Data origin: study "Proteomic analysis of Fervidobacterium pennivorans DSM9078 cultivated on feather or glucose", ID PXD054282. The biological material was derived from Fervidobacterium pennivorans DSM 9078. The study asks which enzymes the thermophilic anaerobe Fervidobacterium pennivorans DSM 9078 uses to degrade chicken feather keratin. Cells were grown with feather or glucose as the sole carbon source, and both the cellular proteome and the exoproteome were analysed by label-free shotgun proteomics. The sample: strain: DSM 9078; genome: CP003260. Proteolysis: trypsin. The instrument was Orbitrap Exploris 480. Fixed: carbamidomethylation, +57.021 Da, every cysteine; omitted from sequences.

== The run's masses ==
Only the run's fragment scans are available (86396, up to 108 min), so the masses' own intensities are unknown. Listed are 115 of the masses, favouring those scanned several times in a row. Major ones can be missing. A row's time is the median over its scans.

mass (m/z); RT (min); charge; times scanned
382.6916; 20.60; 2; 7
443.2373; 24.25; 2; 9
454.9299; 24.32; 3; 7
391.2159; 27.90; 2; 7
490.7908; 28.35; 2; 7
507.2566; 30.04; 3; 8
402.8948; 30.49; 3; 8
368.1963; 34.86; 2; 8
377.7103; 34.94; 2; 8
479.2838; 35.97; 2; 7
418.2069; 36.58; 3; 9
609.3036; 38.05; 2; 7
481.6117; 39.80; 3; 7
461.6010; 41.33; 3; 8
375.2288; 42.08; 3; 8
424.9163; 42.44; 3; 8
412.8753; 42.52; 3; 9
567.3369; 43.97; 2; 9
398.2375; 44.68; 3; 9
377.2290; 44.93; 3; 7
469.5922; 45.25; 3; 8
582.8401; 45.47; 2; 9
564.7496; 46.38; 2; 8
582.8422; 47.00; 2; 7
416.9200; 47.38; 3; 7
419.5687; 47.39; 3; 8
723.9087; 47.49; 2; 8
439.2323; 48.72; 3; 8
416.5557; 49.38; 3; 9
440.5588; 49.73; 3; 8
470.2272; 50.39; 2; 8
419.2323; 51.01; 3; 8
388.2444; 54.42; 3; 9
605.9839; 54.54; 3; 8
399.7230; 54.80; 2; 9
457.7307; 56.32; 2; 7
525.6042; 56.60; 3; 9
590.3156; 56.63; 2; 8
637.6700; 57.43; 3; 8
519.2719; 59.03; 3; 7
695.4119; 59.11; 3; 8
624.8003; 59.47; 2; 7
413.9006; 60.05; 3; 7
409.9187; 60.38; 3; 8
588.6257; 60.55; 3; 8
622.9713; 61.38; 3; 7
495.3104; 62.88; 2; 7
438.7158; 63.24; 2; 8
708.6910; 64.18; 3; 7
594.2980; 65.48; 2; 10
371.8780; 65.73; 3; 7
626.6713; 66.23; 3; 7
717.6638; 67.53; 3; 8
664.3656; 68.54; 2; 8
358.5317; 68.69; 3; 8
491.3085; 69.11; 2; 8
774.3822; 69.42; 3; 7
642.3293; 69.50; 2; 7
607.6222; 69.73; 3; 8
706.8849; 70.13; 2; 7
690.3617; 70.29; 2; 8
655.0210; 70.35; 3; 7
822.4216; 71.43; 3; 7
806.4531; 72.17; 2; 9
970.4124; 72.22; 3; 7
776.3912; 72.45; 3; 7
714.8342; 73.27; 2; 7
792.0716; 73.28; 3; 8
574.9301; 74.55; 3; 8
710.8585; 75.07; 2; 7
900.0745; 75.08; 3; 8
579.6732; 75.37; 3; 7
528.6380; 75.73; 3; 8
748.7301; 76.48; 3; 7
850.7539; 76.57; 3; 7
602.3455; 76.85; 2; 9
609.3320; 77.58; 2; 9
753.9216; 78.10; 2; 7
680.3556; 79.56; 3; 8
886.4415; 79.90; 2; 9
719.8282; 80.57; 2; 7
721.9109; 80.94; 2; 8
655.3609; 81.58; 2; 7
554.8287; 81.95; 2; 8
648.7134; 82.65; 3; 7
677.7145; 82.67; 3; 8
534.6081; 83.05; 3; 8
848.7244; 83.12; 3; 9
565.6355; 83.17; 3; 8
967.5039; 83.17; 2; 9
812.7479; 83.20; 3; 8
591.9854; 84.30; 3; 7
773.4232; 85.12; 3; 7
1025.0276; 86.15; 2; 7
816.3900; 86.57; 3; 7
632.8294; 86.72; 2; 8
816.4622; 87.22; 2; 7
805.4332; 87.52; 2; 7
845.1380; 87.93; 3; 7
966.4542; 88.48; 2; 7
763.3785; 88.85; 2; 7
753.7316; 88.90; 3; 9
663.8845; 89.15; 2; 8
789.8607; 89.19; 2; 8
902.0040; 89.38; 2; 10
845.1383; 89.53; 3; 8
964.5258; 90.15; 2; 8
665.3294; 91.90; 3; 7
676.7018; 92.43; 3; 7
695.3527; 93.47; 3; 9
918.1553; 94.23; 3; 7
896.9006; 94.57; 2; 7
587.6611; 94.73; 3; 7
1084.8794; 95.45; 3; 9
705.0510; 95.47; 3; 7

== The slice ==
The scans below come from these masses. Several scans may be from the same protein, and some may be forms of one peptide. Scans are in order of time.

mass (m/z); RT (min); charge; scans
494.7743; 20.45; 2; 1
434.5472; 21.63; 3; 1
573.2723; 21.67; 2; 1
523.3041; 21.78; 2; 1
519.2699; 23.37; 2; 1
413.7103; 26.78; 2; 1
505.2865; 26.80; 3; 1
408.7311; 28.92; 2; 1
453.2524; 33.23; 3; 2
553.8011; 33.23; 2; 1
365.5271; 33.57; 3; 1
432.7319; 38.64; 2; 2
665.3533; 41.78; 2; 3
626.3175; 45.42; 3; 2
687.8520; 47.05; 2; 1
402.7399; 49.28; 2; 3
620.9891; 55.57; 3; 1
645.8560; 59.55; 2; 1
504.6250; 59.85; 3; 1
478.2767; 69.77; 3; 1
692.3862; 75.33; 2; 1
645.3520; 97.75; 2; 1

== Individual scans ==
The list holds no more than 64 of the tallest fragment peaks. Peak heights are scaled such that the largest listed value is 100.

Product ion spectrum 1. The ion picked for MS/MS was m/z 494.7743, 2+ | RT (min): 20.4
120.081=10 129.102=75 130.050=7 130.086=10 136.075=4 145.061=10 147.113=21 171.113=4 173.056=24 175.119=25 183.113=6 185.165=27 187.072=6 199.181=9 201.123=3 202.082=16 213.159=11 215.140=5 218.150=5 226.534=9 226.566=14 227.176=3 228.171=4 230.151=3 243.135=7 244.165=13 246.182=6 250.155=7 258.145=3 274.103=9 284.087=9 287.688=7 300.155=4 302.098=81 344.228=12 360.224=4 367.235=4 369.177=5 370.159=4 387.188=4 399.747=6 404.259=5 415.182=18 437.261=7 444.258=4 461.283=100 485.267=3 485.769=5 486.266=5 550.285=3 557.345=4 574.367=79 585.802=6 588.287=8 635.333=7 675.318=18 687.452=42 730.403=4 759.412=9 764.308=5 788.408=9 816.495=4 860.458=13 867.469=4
Explained peaks:
175.119 → y1
404.259 → y3
461.283 → y4
574.367 → y5
287.688 → y5++
687.452 → y6
344.228 → y6++
816.495 → y7
437.261 → y8++
173.056 → b2
302.098 → b3
415.182 → b4
444.258 → y4-NH3
557.345 → y5-NH3
399.747 → y7-H2O++
284.087 → b3-H2O
145.061 → a2
274.103 → a3
387.188 → a4
485.769 → precursor-H2O++
486.266 → precursor-NH3++
171.113 → internal IG
187.072 → internal GE
199.181 → internal LI-CO
215.140 → internal EL-CO
227.176 → internal LI
230.151 → internal TK
243.135 → internal EL
300.155 → internal GEL
Putative peptide: DGELIGTKR
Match probability: 0.99
Alternative assignments: none in contention

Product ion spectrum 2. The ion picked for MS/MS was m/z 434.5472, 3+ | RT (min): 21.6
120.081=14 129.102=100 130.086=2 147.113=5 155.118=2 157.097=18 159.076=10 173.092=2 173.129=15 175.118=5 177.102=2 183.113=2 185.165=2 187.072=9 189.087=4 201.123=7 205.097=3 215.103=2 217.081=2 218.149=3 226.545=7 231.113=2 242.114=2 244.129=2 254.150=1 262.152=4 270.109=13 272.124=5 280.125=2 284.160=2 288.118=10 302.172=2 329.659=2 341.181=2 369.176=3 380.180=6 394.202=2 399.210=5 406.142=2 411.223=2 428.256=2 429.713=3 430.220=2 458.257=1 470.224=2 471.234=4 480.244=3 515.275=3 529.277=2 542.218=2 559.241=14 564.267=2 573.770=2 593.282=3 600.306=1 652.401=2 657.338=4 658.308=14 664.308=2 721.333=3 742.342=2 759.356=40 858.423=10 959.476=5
Explained peaks:
175.118 → y1
262.152 → y2
399.210 → y3
559.241 → y4
280.125 → y4++
658.308 → y5
329.659 → y5++
759.356 → y6
380.180 → y6++
858.423 → y7
429.713 → y7++
959.476 → y8
480.244 → y8++
157.097 → b2
272.124 → b3
564.267 → b11++
542.218 → y4-NH3
471.234 → y8-H2O++
129.102 → a2
244.129 → a3
159.076 → internal DA-CO
173.092 → internal AT
173.129 → internal TV-CO
183.113 → internal TV-H2O
187.072 → internal DA
201.123 → internal TV
215.103 → internal VD
270.109 → internal DAT-H2O
284.160 → internal TVT-H2O
288.118 → internal DAT
302.172 → internal TVT
Putative peptide: GVDATVTVCHSR
Match probability: 0.99
Alternative assignments: none in contention

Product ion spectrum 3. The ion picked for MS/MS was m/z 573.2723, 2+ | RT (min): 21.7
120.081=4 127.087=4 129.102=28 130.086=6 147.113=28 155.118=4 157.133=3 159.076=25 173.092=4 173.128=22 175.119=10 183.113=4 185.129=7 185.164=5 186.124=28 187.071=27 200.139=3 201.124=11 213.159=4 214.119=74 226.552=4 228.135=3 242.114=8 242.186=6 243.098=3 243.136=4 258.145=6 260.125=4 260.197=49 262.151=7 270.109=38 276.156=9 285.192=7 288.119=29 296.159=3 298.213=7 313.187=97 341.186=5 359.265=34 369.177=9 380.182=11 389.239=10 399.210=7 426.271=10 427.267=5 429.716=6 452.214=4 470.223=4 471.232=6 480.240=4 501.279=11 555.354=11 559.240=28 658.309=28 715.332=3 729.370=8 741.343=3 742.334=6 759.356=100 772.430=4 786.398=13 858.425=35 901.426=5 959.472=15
Against scan 2, the neutral mass is about 156.09 Da lighter. Shared peaks include scan 2's y4, y5, y6, y6++, y7, y7++, y8 and y8++.
Explained peaks:
175.119 → y1
262.151 → y2
399.210 → y3
559.240 → y4
658.309 → y5
759.356 → y6
380.182 → y6++
858.425 → y7
429.716 → y7++
959.472 → y8
480.240 → y8++
187.071 → b2
288.119 → b3
741.343 → y6-H2O
742.334 → y6-NH3
471.232 → y8-H2O++
270.109 → b3-H2O
369.177 → b4-H2O
470.223 → b5-H2O
159.076 → a2
260.125 → a3
173.092 → internal AT
173.128 → internal TV-CO
183.113 → internal TV-H2O
201.124 → internal TV
Putative peptide: DATVTVCHSR
Match probability: 0.99
Alternative assignments: none in contention

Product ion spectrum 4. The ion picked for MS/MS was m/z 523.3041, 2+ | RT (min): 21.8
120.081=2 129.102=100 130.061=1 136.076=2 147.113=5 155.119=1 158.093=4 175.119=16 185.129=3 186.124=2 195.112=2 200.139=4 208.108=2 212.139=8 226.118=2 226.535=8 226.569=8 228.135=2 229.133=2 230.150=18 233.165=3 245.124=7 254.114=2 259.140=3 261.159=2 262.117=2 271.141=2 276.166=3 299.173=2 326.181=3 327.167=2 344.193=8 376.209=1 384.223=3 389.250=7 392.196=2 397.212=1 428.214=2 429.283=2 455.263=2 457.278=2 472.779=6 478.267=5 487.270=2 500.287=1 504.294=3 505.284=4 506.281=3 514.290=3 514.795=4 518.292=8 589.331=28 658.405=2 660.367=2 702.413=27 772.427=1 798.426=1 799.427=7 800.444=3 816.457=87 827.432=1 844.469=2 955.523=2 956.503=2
Explained peaks:
175.119 → y1
276.166 → y2
389.250 → y3
518.292 → y4
589.331 → y5
702.413 → y6
816.457 → y7
472.779 → y8++
230.150 → b2
344.193 → b3
457.278 → b4
158.093 → y1-NH3
259.140 → y2-NH3
500.287 → y4-H2O
799.427 → y7-NH3
212.139 → b2-H2O
326.181 → b3-H2O
327.167 → b3-NH3
429.283 → a4
514.795 → precursor-NH3++
185.129 → internal LA
200.139 → internal NL-CO
228.135 → internal NL
299.173 → internal NLA
428.214 → internal NLAE
Putative peptide: TKNLAEITR
Match probability: 0.99
Alternative assignments: none in contention

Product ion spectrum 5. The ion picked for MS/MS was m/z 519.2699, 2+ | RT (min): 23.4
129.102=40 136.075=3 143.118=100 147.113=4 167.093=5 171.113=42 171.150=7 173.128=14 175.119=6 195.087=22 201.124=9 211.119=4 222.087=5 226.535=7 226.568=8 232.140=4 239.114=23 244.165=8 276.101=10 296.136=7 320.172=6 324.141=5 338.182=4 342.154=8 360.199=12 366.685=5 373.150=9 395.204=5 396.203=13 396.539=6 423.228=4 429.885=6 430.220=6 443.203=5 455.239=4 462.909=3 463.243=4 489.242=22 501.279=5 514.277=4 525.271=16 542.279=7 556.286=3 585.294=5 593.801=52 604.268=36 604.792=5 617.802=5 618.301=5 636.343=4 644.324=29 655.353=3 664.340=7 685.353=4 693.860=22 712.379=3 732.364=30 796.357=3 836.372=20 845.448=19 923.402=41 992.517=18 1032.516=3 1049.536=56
Explained peaks:
147.113 → y1
244.165 → y2
796.357 → y6
129.102 → y1-H2O
136.075 → imm Y
Putative peptide: KIEEMYPK
Match probability: 0.90
Alternative assignments: none in contention

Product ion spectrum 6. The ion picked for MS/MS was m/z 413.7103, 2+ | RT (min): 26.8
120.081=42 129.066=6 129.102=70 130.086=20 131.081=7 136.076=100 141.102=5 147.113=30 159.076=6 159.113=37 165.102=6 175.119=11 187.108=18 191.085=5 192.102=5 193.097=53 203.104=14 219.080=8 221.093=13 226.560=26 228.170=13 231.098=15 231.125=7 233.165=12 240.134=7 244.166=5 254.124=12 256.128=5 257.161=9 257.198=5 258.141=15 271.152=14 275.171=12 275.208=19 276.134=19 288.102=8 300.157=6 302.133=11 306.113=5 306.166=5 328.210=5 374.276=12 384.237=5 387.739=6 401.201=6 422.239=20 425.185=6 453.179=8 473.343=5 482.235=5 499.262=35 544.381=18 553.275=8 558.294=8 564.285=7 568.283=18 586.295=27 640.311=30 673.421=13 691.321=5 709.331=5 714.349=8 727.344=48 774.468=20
Explained peaks:
147.113 → y1
275.171 → y2
422.239 → y3
553.275 → y4
640.311 → y5
727.344 → y6
187.108 → b2
129.102 → y1-H2O
130.086 → y1-NH3
257.161 → y2-H2O
258.141 → y2-NH3
709.331 → y6-H2O
256.128 → b3-H2O
159.113 → a2
288.102 → internal SSM-H2O
306.113 → internal SSM
453.179 → internal SSMF
120.081 → imm F
Putative peptide: VSSMFQK
Match probability: 0.99
Alternative assignments: none in contention

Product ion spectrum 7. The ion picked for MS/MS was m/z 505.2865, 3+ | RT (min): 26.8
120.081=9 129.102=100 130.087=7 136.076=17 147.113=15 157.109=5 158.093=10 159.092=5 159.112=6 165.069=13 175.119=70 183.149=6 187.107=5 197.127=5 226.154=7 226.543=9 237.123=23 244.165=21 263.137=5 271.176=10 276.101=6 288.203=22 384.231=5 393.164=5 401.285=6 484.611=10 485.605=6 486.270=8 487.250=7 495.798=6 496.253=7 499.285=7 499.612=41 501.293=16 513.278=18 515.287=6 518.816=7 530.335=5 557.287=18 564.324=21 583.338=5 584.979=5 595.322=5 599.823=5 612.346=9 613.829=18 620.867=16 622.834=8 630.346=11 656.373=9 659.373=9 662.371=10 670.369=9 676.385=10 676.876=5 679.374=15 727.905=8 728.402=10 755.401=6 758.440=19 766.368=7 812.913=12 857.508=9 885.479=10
Explained peaks:
175.119 → y1
288.203 → y2
401.285 → y3
530.335 → y4
659.373 → y5
501.293 → y8++
622.834 → y10++
679.374 → y11++
384.231 → b3
513.278 → b4
612.346 → b5
557.287 → b9++
613.829 → b10++
670.369 → b11++
157.109 → y1-H2O
158.093 → y1-NH3
271.176 → y2-NH3
885.479 → y7-NH3
496.253 → b4-NH3
595.322 → b5-NH3
499.285 → precursor-H2O+++
499.612 → precursor-NH3+++
Putative peptide: RINEVSREELIR
Match probability: 0.99
Alternative assignments: none in contention

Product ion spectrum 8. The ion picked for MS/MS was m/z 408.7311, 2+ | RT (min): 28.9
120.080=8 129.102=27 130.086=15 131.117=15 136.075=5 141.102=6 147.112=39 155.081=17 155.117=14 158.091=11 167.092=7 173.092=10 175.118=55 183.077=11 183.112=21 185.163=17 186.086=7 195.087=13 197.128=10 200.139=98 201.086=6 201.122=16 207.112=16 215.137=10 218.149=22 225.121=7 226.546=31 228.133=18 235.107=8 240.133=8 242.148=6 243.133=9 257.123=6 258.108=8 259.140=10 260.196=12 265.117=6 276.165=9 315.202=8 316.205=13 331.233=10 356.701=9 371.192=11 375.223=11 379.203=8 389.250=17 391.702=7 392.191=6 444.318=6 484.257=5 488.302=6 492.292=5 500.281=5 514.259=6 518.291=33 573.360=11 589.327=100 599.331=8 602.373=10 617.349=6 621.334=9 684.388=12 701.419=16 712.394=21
Compared with scan 4, the neutral mass is about 229.15 Da lighter. Shared peaks include that scan's y1, y2, y3, y4 and y5. Shifted by that mass: scan 4's b4 to 228.133 (b2 here).
Explained peaks:
175.118 → y1
276.165 → y2
389.250 → y3
518.291 → y4
589.327 → y5
228.133 → b2
158.091 → y1-NH3
259.140 → y2-NH3
500.281 → y4-H2O
200.139 → a2
Putative peptide: NLAEITR
Match probability: 0.90
Alternative assignments: none in contention
Another precursor seems to contribute: IQEIIAK [z=2] - y1 147.112, y2 218.149, b2 242.148, y3 331.233, b3 371.192, y4 444.318, y5 573.360, y6 701.419

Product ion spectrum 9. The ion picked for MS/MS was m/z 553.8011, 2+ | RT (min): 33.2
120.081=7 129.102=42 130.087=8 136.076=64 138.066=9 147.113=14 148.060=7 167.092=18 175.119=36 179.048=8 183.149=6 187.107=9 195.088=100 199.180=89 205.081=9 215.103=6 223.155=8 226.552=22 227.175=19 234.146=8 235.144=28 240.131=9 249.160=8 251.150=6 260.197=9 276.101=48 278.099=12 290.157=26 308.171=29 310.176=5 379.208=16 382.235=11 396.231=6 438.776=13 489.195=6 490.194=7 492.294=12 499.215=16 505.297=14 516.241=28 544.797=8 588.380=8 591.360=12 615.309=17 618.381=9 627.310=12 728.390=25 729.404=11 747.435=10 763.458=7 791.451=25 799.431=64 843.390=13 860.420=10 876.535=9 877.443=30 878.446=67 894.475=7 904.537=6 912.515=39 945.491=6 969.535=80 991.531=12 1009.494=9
Explained peaks:
175.119 → y1
516.241 → y4
615.309 → y5
728.390 → y6
799.431 → y7
912.515 → y8
969.535 → y9
195.088 → b2
308.171 → b3
379.208 → b4
492.294 → b5
591.360 → b6
499.215 → y4-NH3
167.092 → a2
544.797 → precursor-H2O++
Putative peptide: HGIALVPEDR
Match probability: 0.99
Alternative assignments: none in contention

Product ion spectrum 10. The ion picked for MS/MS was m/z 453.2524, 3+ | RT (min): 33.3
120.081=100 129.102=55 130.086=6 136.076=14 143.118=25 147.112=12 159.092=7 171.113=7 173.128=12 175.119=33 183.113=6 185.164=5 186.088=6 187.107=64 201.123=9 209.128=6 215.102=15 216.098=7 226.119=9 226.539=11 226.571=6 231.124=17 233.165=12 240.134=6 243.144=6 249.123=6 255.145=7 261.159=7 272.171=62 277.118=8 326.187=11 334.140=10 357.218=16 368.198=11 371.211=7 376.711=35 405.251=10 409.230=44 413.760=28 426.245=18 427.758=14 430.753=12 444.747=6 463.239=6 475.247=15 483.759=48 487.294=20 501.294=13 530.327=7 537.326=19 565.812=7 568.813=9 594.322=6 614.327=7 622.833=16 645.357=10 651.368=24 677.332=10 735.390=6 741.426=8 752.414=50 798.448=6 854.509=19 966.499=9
Relative to scan 7, this peptide measures about 156.10 Da lighter. Shared peaks include that scan's y1, y4, y8++ and y10++.
Explained peaks:
175.119 → y1
530.327 → y4
501.294 → y8++
565.812 → y9++
622.833 → y10++
798.448 → y6-NH3
Putative peptide: INEVSREELIR
Match probability: 0.90
Alternative assignments: none in contention

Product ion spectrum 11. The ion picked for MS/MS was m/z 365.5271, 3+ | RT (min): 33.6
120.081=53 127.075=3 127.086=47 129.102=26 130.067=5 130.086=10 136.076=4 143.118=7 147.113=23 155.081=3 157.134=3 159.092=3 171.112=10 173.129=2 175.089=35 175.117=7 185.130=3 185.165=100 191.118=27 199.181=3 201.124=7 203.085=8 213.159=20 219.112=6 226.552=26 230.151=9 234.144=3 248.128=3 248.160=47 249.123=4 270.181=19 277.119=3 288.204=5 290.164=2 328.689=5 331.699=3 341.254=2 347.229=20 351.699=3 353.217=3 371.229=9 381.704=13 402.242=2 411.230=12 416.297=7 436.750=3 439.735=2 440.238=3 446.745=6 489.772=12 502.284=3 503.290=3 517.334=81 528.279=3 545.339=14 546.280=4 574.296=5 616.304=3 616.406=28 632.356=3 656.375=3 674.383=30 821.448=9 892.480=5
Explained peaks:
147.113 → y1
416.297 → y3
545.339 → y4
674.383 → y5
821.448 → y6
411.230 → y6++
892.480 → y7
446.745 → y7++
203.085 → b2
129.102 → y1-H2O
130.086 → y1-NH3
656.375 → y5-H2O
328.689 → y5-H2O++
175.089 → a2
528.279 → internal EEIR
120.081 → imm F
Putative peptide: AMAFEEIRK
Match probability: 0.99
Alternative assignments: none in contention

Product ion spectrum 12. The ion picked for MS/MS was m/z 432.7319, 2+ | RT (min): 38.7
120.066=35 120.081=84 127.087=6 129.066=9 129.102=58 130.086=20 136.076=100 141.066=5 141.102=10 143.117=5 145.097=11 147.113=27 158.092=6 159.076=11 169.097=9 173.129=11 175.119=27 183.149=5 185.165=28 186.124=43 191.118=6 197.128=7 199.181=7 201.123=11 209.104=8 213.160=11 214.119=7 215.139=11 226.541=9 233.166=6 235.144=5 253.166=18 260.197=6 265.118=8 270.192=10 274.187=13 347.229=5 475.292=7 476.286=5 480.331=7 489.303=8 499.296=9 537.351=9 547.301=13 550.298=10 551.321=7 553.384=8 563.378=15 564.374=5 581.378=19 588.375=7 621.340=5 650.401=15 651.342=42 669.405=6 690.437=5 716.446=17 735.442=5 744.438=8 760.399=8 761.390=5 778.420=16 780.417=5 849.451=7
Explained peaks:
175.119 → y1
274.187 → y2
550.298 → y4
651.342 → y5
214.119 → b2
158.092 → y1-NH3
186.124 → a2
120.081 → imm F
Putative peptide: NVTFEVR
Match probability: 0.40
Alternative assignments: none in contention

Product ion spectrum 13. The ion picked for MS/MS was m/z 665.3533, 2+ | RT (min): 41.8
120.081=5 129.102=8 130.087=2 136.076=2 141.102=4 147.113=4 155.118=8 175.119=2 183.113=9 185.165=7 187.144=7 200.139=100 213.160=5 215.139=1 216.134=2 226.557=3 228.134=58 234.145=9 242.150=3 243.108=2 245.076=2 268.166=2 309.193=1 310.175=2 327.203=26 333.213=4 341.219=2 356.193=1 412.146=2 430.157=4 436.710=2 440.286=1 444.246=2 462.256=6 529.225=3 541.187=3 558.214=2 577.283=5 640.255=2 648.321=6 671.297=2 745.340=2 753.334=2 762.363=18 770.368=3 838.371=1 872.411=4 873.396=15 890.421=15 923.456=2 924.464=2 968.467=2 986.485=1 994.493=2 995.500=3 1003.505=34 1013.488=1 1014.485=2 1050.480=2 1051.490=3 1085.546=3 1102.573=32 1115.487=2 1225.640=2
Explained peaks:
147.113 → y1
234.145 → y2
333.213 → y3
462.256 → y4
577.283 → y5
648.321 → y6
762.363 → y7
890.421 → y8
1003.505 → y9
1102.573 → y10
228.134 → b2
327.203 → b3
440.286 → b4
129.102 → y1-H2O
130.087 → y1-NH3
216.134 → y2-H2O
444.246 → y4-H2O
745.340 → y7-NH3
872.411 → y8-H2O
873.396 → y8-NH3
436.710 → y8-H2O++
986.485 → y9-NH3
1085.546 → y10-NH3
309.193 → b3-H2O
310.175 → b3-NH3
200.139 → a2
185.165 → internal IV-CO
213.160 → internal IV
242.150 → internal LQ
243.108 → internal QN
245.076 → internal DE
341.219 → internal VLQ
356.193 → internal LQN
430.157 → internal NADE
Putative peptide: NIVLQNADEVSK
Match probability: 0.99
Alternative assignments: none in contention

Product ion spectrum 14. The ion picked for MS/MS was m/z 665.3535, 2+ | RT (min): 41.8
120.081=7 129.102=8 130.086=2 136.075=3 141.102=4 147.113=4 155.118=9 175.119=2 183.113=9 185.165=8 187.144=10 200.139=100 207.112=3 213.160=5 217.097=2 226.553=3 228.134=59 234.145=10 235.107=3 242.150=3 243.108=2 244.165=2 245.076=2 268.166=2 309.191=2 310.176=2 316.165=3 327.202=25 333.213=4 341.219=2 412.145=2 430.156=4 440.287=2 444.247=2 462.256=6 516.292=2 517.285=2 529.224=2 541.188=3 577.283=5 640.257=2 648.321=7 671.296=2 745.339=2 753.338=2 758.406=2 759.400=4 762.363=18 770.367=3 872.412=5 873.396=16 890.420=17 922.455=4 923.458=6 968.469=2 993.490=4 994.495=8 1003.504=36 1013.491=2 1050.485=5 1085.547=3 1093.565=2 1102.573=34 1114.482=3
The same precursor as scan 13 and at about the same time. Shared peaks include that scan's y3, y4, y5, y6, y7, y8, y9 and y10.
Explained peaks:
147.113 → y1
234.145 → y2
333.213 → y3
462.256 → y4
577.283 → y5
648.321 → y6
762.363 → y7
890.420 → y8
1003.504 → y9
1102.573 → y10
228.134 → b2
327.202 → b3
440.287 → b4
129.102 → y1-H2O
130.086 → y1-NH3
444.247 → y4-H2O
745.339 → y7-NH3
872.412 → y8-H2O
873.396 → y8-NH3
1085.547 → y10-NH3
309.191 → b3-H2O
310.176 → b3-NH3
200.139 → a2
185.165 → internal IV-CO
213.160 → internal IV
242.150 → internal LQ
243.108 → internal QN
245.076 → internal DE
341.219 → internal VLQ
430.156 → internal NADE
Putative peptide: NIVLQNADEVSK
Match probability: 0.99
Alternative assignments: none in contention

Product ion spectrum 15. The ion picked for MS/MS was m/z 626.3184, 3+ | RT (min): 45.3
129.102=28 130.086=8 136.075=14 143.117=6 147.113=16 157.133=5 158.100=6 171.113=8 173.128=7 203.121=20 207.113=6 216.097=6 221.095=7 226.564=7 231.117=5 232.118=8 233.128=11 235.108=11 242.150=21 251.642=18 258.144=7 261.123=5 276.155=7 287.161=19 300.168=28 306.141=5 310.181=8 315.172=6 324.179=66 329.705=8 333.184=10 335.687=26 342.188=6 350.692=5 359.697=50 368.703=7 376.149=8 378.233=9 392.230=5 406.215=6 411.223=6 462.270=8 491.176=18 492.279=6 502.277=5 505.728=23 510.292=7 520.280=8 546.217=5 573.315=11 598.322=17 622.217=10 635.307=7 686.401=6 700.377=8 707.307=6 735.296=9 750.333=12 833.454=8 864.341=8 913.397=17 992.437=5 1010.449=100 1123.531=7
Explained peaks:
147.113 → y1
368.703 → y6++
833.454 → y7
231.117 → b2
129.102 → y1-H2O
130.086 → y1-NH3
359.697 → y6-H2O++
1123.531 → b10-H2O
203.121 → a2
Putative peptide: MVLNNTELEPSKNM[Oxidation]LK
Match probability: 0.90
Alternative assignments: none in contention

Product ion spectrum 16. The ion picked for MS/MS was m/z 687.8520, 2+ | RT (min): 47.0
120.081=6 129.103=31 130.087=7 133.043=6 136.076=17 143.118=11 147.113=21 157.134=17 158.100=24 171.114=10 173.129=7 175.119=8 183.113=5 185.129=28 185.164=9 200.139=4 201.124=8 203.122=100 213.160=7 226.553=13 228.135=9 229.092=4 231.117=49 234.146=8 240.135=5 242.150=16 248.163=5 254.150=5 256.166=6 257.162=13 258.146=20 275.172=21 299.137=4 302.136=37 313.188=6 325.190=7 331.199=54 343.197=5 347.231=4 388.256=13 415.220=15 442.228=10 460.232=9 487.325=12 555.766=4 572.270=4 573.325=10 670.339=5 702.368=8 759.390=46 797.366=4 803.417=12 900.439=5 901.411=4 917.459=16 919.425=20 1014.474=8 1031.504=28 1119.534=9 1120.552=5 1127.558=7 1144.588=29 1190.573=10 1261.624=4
Explained peaks:
147.113 → y1
234.146 → y2
331.199 → y3
573.325 → y5
702.368 → y6
803.417 → y7
917.459 → y8
1031.504 → y9
1144.588 → y10
231.117 → b2
129.103 → y1-H2O
130.087 → y1-NH3
313.188 → y3-H2O
442.228 → y4-H2O
900.439 → y8-NH3
1014.474 → y9-NH3
1127.558 → y10-NH3
203.122 → a2
185.164 → internal VL-CO
200.139 → internal LN-CO
213.160 → internal VL
228.135 → internal LN
229.092 → internal NN
Putative peptide: MVLNNTELEPSK
Match probability: 0.99
Alternative assignments: none in contention

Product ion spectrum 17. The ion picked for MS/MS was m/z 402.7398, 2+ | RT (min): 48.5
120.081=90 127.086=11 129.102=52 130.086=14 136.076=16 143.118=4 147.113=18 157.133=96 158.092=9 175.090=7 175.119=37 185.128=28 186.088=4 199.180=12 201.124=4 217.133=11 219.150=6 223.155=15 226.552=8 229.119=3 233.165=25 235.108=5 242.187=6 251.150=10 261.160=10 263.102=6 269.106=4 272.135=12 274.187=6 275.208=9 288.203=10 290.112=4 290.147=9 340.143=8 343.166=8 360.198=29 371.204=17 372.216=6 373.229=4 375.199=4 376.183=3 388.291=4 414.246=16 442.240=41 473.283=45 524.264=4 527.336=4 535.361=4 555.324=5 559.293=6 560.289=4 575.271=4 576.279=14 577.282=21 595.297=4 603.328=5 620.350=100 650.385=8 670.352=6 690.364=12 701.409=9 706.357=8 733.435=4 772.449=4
Explained peaks:
175.119 → y1
360.198 → y3
473.283 → y4
620.350 → y5
733.435 → y6
185.128 → b2
158.092 → y1-NH3
603.328 → y5-NH3
157.133 → a2
186.088 → internal NA
233.165 → internal LF-CO
261.160 → internal LF
375.199 → internal FLN
120.081 → imm F
Putative peptide: ALFLNAR
Match probability: 0.98
Alternative assignments: none in contention

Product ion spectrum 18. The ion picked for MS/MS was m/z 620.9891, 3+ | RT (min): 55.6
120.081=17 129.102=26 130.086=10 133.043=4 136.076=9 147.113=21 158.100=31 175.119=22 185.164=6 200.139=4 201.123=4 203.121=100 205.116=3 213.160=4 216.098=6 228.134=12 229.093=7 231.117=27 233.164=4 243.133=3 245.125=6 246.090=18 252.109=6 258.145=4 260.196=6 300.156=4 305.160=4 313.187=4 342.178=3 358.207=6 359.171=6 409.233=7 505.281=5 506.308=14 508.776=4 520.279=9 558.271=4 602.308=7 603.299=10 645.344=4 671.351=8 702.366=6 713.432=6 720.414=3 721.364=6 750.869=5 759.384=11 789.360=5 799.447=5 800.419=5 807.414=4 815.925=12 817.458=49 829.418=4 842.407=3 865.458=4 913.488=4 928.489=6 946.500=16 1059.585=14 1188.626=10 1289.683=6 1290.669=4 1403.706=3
Against scan 15, this peptide measures about 15.99 Da lighter. The peaks in common include that scan's b2 and y1. Moved by the same mass: scan 15's y7 to 817.458.
Explained peaks:
147.113 → y1
260.196 → y2
505.281 → y4
817.458 → y7
409.233 → y7++
946.500 → y8
1059.585 → y9
1188.626 → y10
1289.683 → y11
645.344 → y11++
1403.706 → y12
702.366 → y12++
759.384 → y13++
815.925 → y14++
865.458 → y15++
231.117 → b2
129.102 → y1-H2O
130.086 → y1-NH3
799.447 → y7-H2O
928.489 → y8-H2O
750.869 → y13-NH3++
807.414 → y14-NH3++
203.121 → a2
185.164 → internal VL-CO
200.139 → internal LN-CO
213.160 → internal VL
216.098 → internal NT
228.134 → internal LN
229.093 → internal NN
243.133 → internal EL
246.090 → internal NM
313.187 → internal PSK
342.178 → internal LNN
558.271 → internal PSKNM
671.351 → internal PSKNML
Putative peptide: MVLNNTELEPSKNMLK
Match probability: 0.99
Alternative assignments: none in contention

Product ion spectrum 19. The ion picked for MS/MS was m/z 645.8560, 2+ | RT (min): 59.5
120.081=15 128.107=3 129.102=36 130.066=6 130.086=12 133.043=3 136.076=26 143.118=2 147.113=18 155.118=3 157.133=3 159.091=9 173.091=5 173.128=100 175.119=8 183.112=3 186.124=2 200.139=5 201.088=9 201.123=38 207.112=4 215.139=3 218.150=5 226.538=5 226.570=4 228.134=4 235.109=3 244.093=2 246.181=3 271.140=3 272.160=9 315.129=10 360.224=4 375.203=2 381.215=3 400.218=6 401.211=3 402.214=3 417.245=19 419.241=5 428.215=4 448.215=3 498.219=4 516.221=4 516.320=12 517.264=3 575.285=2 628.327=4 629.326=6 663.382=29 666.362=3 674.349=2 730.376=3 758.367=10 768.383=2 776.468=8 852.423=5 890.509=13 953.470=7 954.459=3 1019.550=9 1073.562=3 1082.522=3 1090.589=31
Explained peaks:
147.113 → y1
246.181 → y2
360.224 → y3
417.245 → y4
663.382 → y6
776.468 → y7
890.509 → y8
1019.550 → y9
1090.589 → y10
201.123 → b2
272.160 → b3
628.327 → b6
129.102 → y1-H2O
130.086 → y1-NH3
400.218 → y4-NH3
1073.562 → y10-NH3
183.112 → b2-H2O
498.219 → b5-NH3
758.367 → b7-NH3
173.128 → a2
173.091 → internal AE-CO
200.139 → internal NI-CO
201.088 → internal AE
228.134 → internal NI
244.093 → internal EN
271.140 → internal VGN
315.129 → internal AEN
375.203 → internal NIF
428.215 → internal AENI
120.081 → imm F
Putative peptide: TVAENIFVGNVK
Match probability: 0.99
Alternative assignments: none in contention

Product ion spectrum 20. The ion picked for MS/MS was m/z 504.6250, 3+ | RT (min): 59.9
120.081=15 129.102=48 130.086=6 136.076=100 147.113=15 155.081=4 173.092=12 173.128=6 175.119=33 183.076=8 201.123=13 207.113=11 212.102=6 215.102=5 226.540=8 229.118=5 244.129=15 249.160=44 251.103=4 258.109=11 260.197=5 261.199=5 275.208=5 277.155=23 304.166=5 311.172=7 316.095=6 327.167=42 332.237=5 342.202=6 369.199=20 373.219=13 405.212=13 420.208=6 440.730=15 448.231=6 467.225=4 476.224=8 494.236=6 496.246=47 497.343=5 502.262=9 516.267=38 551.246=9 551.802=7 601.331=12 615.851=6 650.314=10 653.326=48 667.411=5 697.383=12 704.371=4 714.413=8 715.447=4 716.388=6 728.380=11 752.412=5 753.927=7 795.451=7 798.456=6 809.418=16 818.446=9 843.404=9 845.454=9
Explained peaks:
175.119 → y1
373.219 → y3
502.262 → y4
601.331 → y5
714.413 → y6
845.454 → y7
667.411 → b6
798.456 → b7
697.383 → y6-NH3
Putative peptide: KTPQLVMLVEPTR
Match probability: 0.90
Alternative assignments: none in contention

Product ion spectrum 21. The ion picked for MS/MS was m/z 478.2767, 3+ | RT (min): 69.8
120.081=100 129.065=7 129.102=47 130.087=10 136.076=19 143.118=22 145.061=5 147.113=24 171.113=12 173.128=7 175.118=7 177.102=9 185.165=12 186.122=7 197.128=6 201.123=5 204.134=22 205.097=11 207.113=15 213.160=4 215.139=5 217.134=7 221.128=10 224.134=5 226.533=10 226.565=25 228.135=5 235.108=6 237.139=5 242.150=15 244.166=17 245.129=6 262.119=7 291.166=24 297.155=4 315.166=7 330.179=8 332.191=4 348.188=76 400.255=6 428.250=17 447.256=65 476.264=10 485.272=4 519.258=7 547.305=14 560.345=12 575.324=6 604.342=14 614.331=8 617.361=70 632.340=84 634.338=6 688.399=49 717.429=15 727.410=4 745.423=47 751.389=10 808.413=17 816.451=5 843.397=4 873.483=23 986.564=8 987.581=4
Explained peaks:
147.113 → y1
204.134 → y2
291.166 → y3
348.188 → y4
447.256 → y5
224.134 → y5++
560.345 → y6
617.361 → y7
688.399 → y8
186.122 → b2
315.166 → b3
428.250 → b4
575.324 → b5
632.340 → b6
745.423 → b7
873.483 → b9
986.564 → b10
129.102 → y1-H2O
130.087 → y1-NH3
330.179 → y4-H2O
297.155 → b3-H2O
614.331 → b6-H2O
727.410 → b7-H2O
485.272 → b10-NH3++
400.255 → a4
604.342 → a6
717.429 → a7
129.065 → internal AG
143.118 → internal GI-CO
145.061 → internal GS
171.113 → internal GI
177.102 → internal FG-CO
185.165 → internal LV-CO
205.097 → internal FG
213.160 → internal LV
242.150 → internal GIA
120.081 → imm F
Putative peptide: KGEIFGIAGLVGSGK
Match probability: 0.99
Alternative assignments: none in contention

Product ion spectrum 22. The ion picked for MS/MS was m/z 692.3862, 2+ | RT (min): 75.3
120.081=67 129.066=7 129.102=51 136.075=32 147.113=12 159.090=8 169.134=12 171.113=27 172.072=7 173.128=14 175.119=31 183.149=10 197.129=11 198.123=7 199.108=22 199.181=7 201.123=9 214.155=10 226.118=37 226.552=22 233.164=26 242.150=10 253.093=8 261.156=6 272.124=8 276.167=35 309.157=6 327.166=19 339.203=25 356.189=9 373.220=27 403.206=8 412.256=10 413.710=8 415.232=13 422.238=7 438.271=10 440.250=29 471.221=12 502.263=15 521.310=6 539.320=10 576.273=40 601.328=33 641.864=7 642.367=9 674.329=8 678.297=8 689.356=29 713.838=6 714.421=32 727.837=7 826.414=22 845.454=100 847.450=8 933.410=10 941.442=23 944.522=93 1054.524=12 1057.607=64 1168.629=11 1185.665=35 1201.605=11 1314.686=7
Compared with scan 20, the neutral mass is about 128.10 Da lighter. The peaks in common include that scan's y1, y3, y4, y5 and y7. Shifted by that mass: scan 20's b6 to 539.320 (b5 here).
Explained peaks:
175.119 → y1
276.167 → y2
373.220 → y3
502.263 → y4
601.328 → y5
845.454 → y7
944.522 → y8
1057.607 → y9
1185.665 → y10
641.864 → y11++
199.108 → b2
327.166 → b3
440.250 → b4
539.320 → b5
356.189 → y3-NH3
1168.629 → y10-NH3
309.157 → b3-H2O
422.238 → b4-H2O
521.310 → b5-H2O
171.113 → a2
412.256 → a4
198.123 → internal PQ-CO
214.155 → internal QL-CO
226.118 → internal PQ
242.150 → internal QL
339.203 → internal PQL
438.271 → internal PQLV
642.367 → y11++ isotope
Putative peptide: TPQLVMLVEPTR
Match probability: 0.99
Alternative assignments: none in contention

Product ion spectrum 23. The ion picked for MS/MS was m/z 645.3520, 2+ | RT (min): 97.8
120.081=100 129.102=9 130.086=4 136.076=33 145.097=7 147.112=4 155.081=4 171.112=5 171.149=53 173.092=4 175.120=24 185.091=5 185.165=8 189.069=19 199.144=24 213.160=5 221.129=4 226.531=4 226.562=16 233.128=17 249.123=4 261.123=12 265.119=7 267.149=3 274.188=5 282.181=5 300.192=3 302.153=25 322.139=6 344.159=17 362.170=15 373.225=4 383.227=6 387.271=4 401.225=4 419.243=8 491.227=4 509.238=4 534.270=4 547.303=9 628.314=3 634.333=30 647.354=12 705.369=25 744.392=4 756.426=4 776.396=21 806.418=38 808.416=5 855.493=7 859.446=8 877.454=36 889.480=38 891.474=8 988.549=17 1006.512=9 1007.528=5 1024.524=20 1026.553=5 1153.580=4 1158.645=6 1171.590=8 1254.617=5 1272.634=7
Explained peaks:
175.120 → y1
419.243 → y3
534.270 → y4
647.354 → y5
776.396 → y6
889.480 → y7
988.549 → y8
1158.645 → y10
189.069 → b2
302.153 → b3
401.225 → b4
756.426 → b7
373.225 → a4
Putative peptide: MGLVLELDLMR
Match probability: 0.99
Alternative assignments: none in contention
Another precursor seems to contribute: VVTTPYTFFATASCIVR [z=3] - b2 199.144, y2 274.188, b3 300.192, y3 387.271, y4 547.303, y5 634.333, y6 705.369, y7 806.418, y8 877.454, y9 1024.524, y10 1171.590, y11 1272.634

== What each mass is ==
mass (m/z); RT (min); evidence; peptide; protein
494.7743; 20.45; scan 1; DGELIGTKR; Monosaccharide ABC transporter ATP-binding protein, CUT2 family (H9U9W6)
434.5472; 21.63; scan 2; GVDATVTVCHSR; folD
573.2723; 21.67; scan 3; DATVTVCHSR; folD
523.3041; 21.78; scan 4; TKNLAEITR; folD
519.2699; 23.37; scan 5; KIEEMYPK; Monosaccharide ABC transporter ATP-binding protein, CUT2 family (H9U9W6)
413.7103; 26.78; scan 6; VSSMFQK; Monosaccharide ABC transporter ATP-binding protein, CUT2 family (H9U9W6)
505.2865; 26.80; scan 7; RINEVSREELIR; Monosaccharide ABC transporter ATP-binding protein, CUT2 family (H9U9W6)
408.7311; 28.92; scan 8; NLAEITR; folD
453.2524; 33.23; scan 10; INEVSREELIR; Monosaccharide ABC transporter ATP-binding protein, CUT2 family (H9U9W6)
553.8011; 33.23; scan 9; HGIALVPEDR; Monosaccharide ABC transporter ATP-binding protein, CUT2 family (H9U9W6)
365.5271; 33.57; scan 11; AMAFEEIRK; Monosaccharide ABC transporter ATP-binding protein, CUT2 family (H9U9W6)
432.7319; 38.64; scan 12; NVTFEVR (only a guess); Monosaccharide ABC transporter ATP-binding protein, CUT2 family (H9U9W6), if the peptide is right
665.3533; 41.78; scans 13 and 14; NIVLQNADEVSK; Monosaccharide ABC transporter ATP-binding protein, CUT2 family (H9U9W6)
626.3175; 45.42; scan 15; MVLNNTELEPSKNM[Oxidation]LK; Monosaccharide ABC transporter ATP-binding protein, CUT2 family (H9U9W6)
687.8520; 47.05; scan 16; MVLNNTELEPSK; Monosaccharide ABC transporter ATP-binding protein, CUT2 family (H9U9W6)
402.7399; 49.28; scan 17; ALFLNAR; Monosaccharide ABC transporter ATP-binding protein, CUT2 family (H9U9W6)
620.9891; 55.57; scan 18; MVLNNTELEPSKNMLK; Monosaccharide ABC transporter ATP-binding protein, CUT2 family (H9U9W6)
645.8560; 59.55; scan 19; TVAENIFVGNVK; Monosaccharide ABC transporter ATP-binding protein, CUT2 family (H9U9W6)
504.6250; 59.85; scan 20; KTPQLVMLVEPTR; Monosaccharide ABC transporter ATP-binding protein, CUT2 family (H9U9W6)
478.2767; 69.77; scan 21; KGEIFGIAGLVGSGK; Monosaccharide ABC transporter ATP-binding protein, CUT2 family (H9U9W6)
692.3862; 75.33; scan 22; TPQLVMLVEPTR; Monosaccharide ABC transporter ATP-binding protein, CUT2 family (H9U9W6)
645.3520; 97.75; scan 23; MGLVLELDLMR; Monosaccharide ABC transporter ATP-binding protein, CUT2 family (H9U9W6)

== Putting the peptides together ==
- Scans 1, 5, 6, 7, 9, 10, 11, 13, 14, 15, 16, 17, 18, 19, 20, 21, 22 and 23: 16 peptides of Monosaccharide ABC transporter ATP-binding protein, CUT2 family (Ferpe_0156, H9U9W6). These scans cover residues 96-107, 153-159, 214-233, 239-246, 276-290, 308-333, 336-358, 369-377, 382-388 and 408-420 of its 492 residues. Scan 12 may belong here too.
- Scans 2, 3, 4 and 8: 4 peptides of Bifunctional protein FolD (folD, H9UE70). These scans cover residues 172-192 of its 273 residues.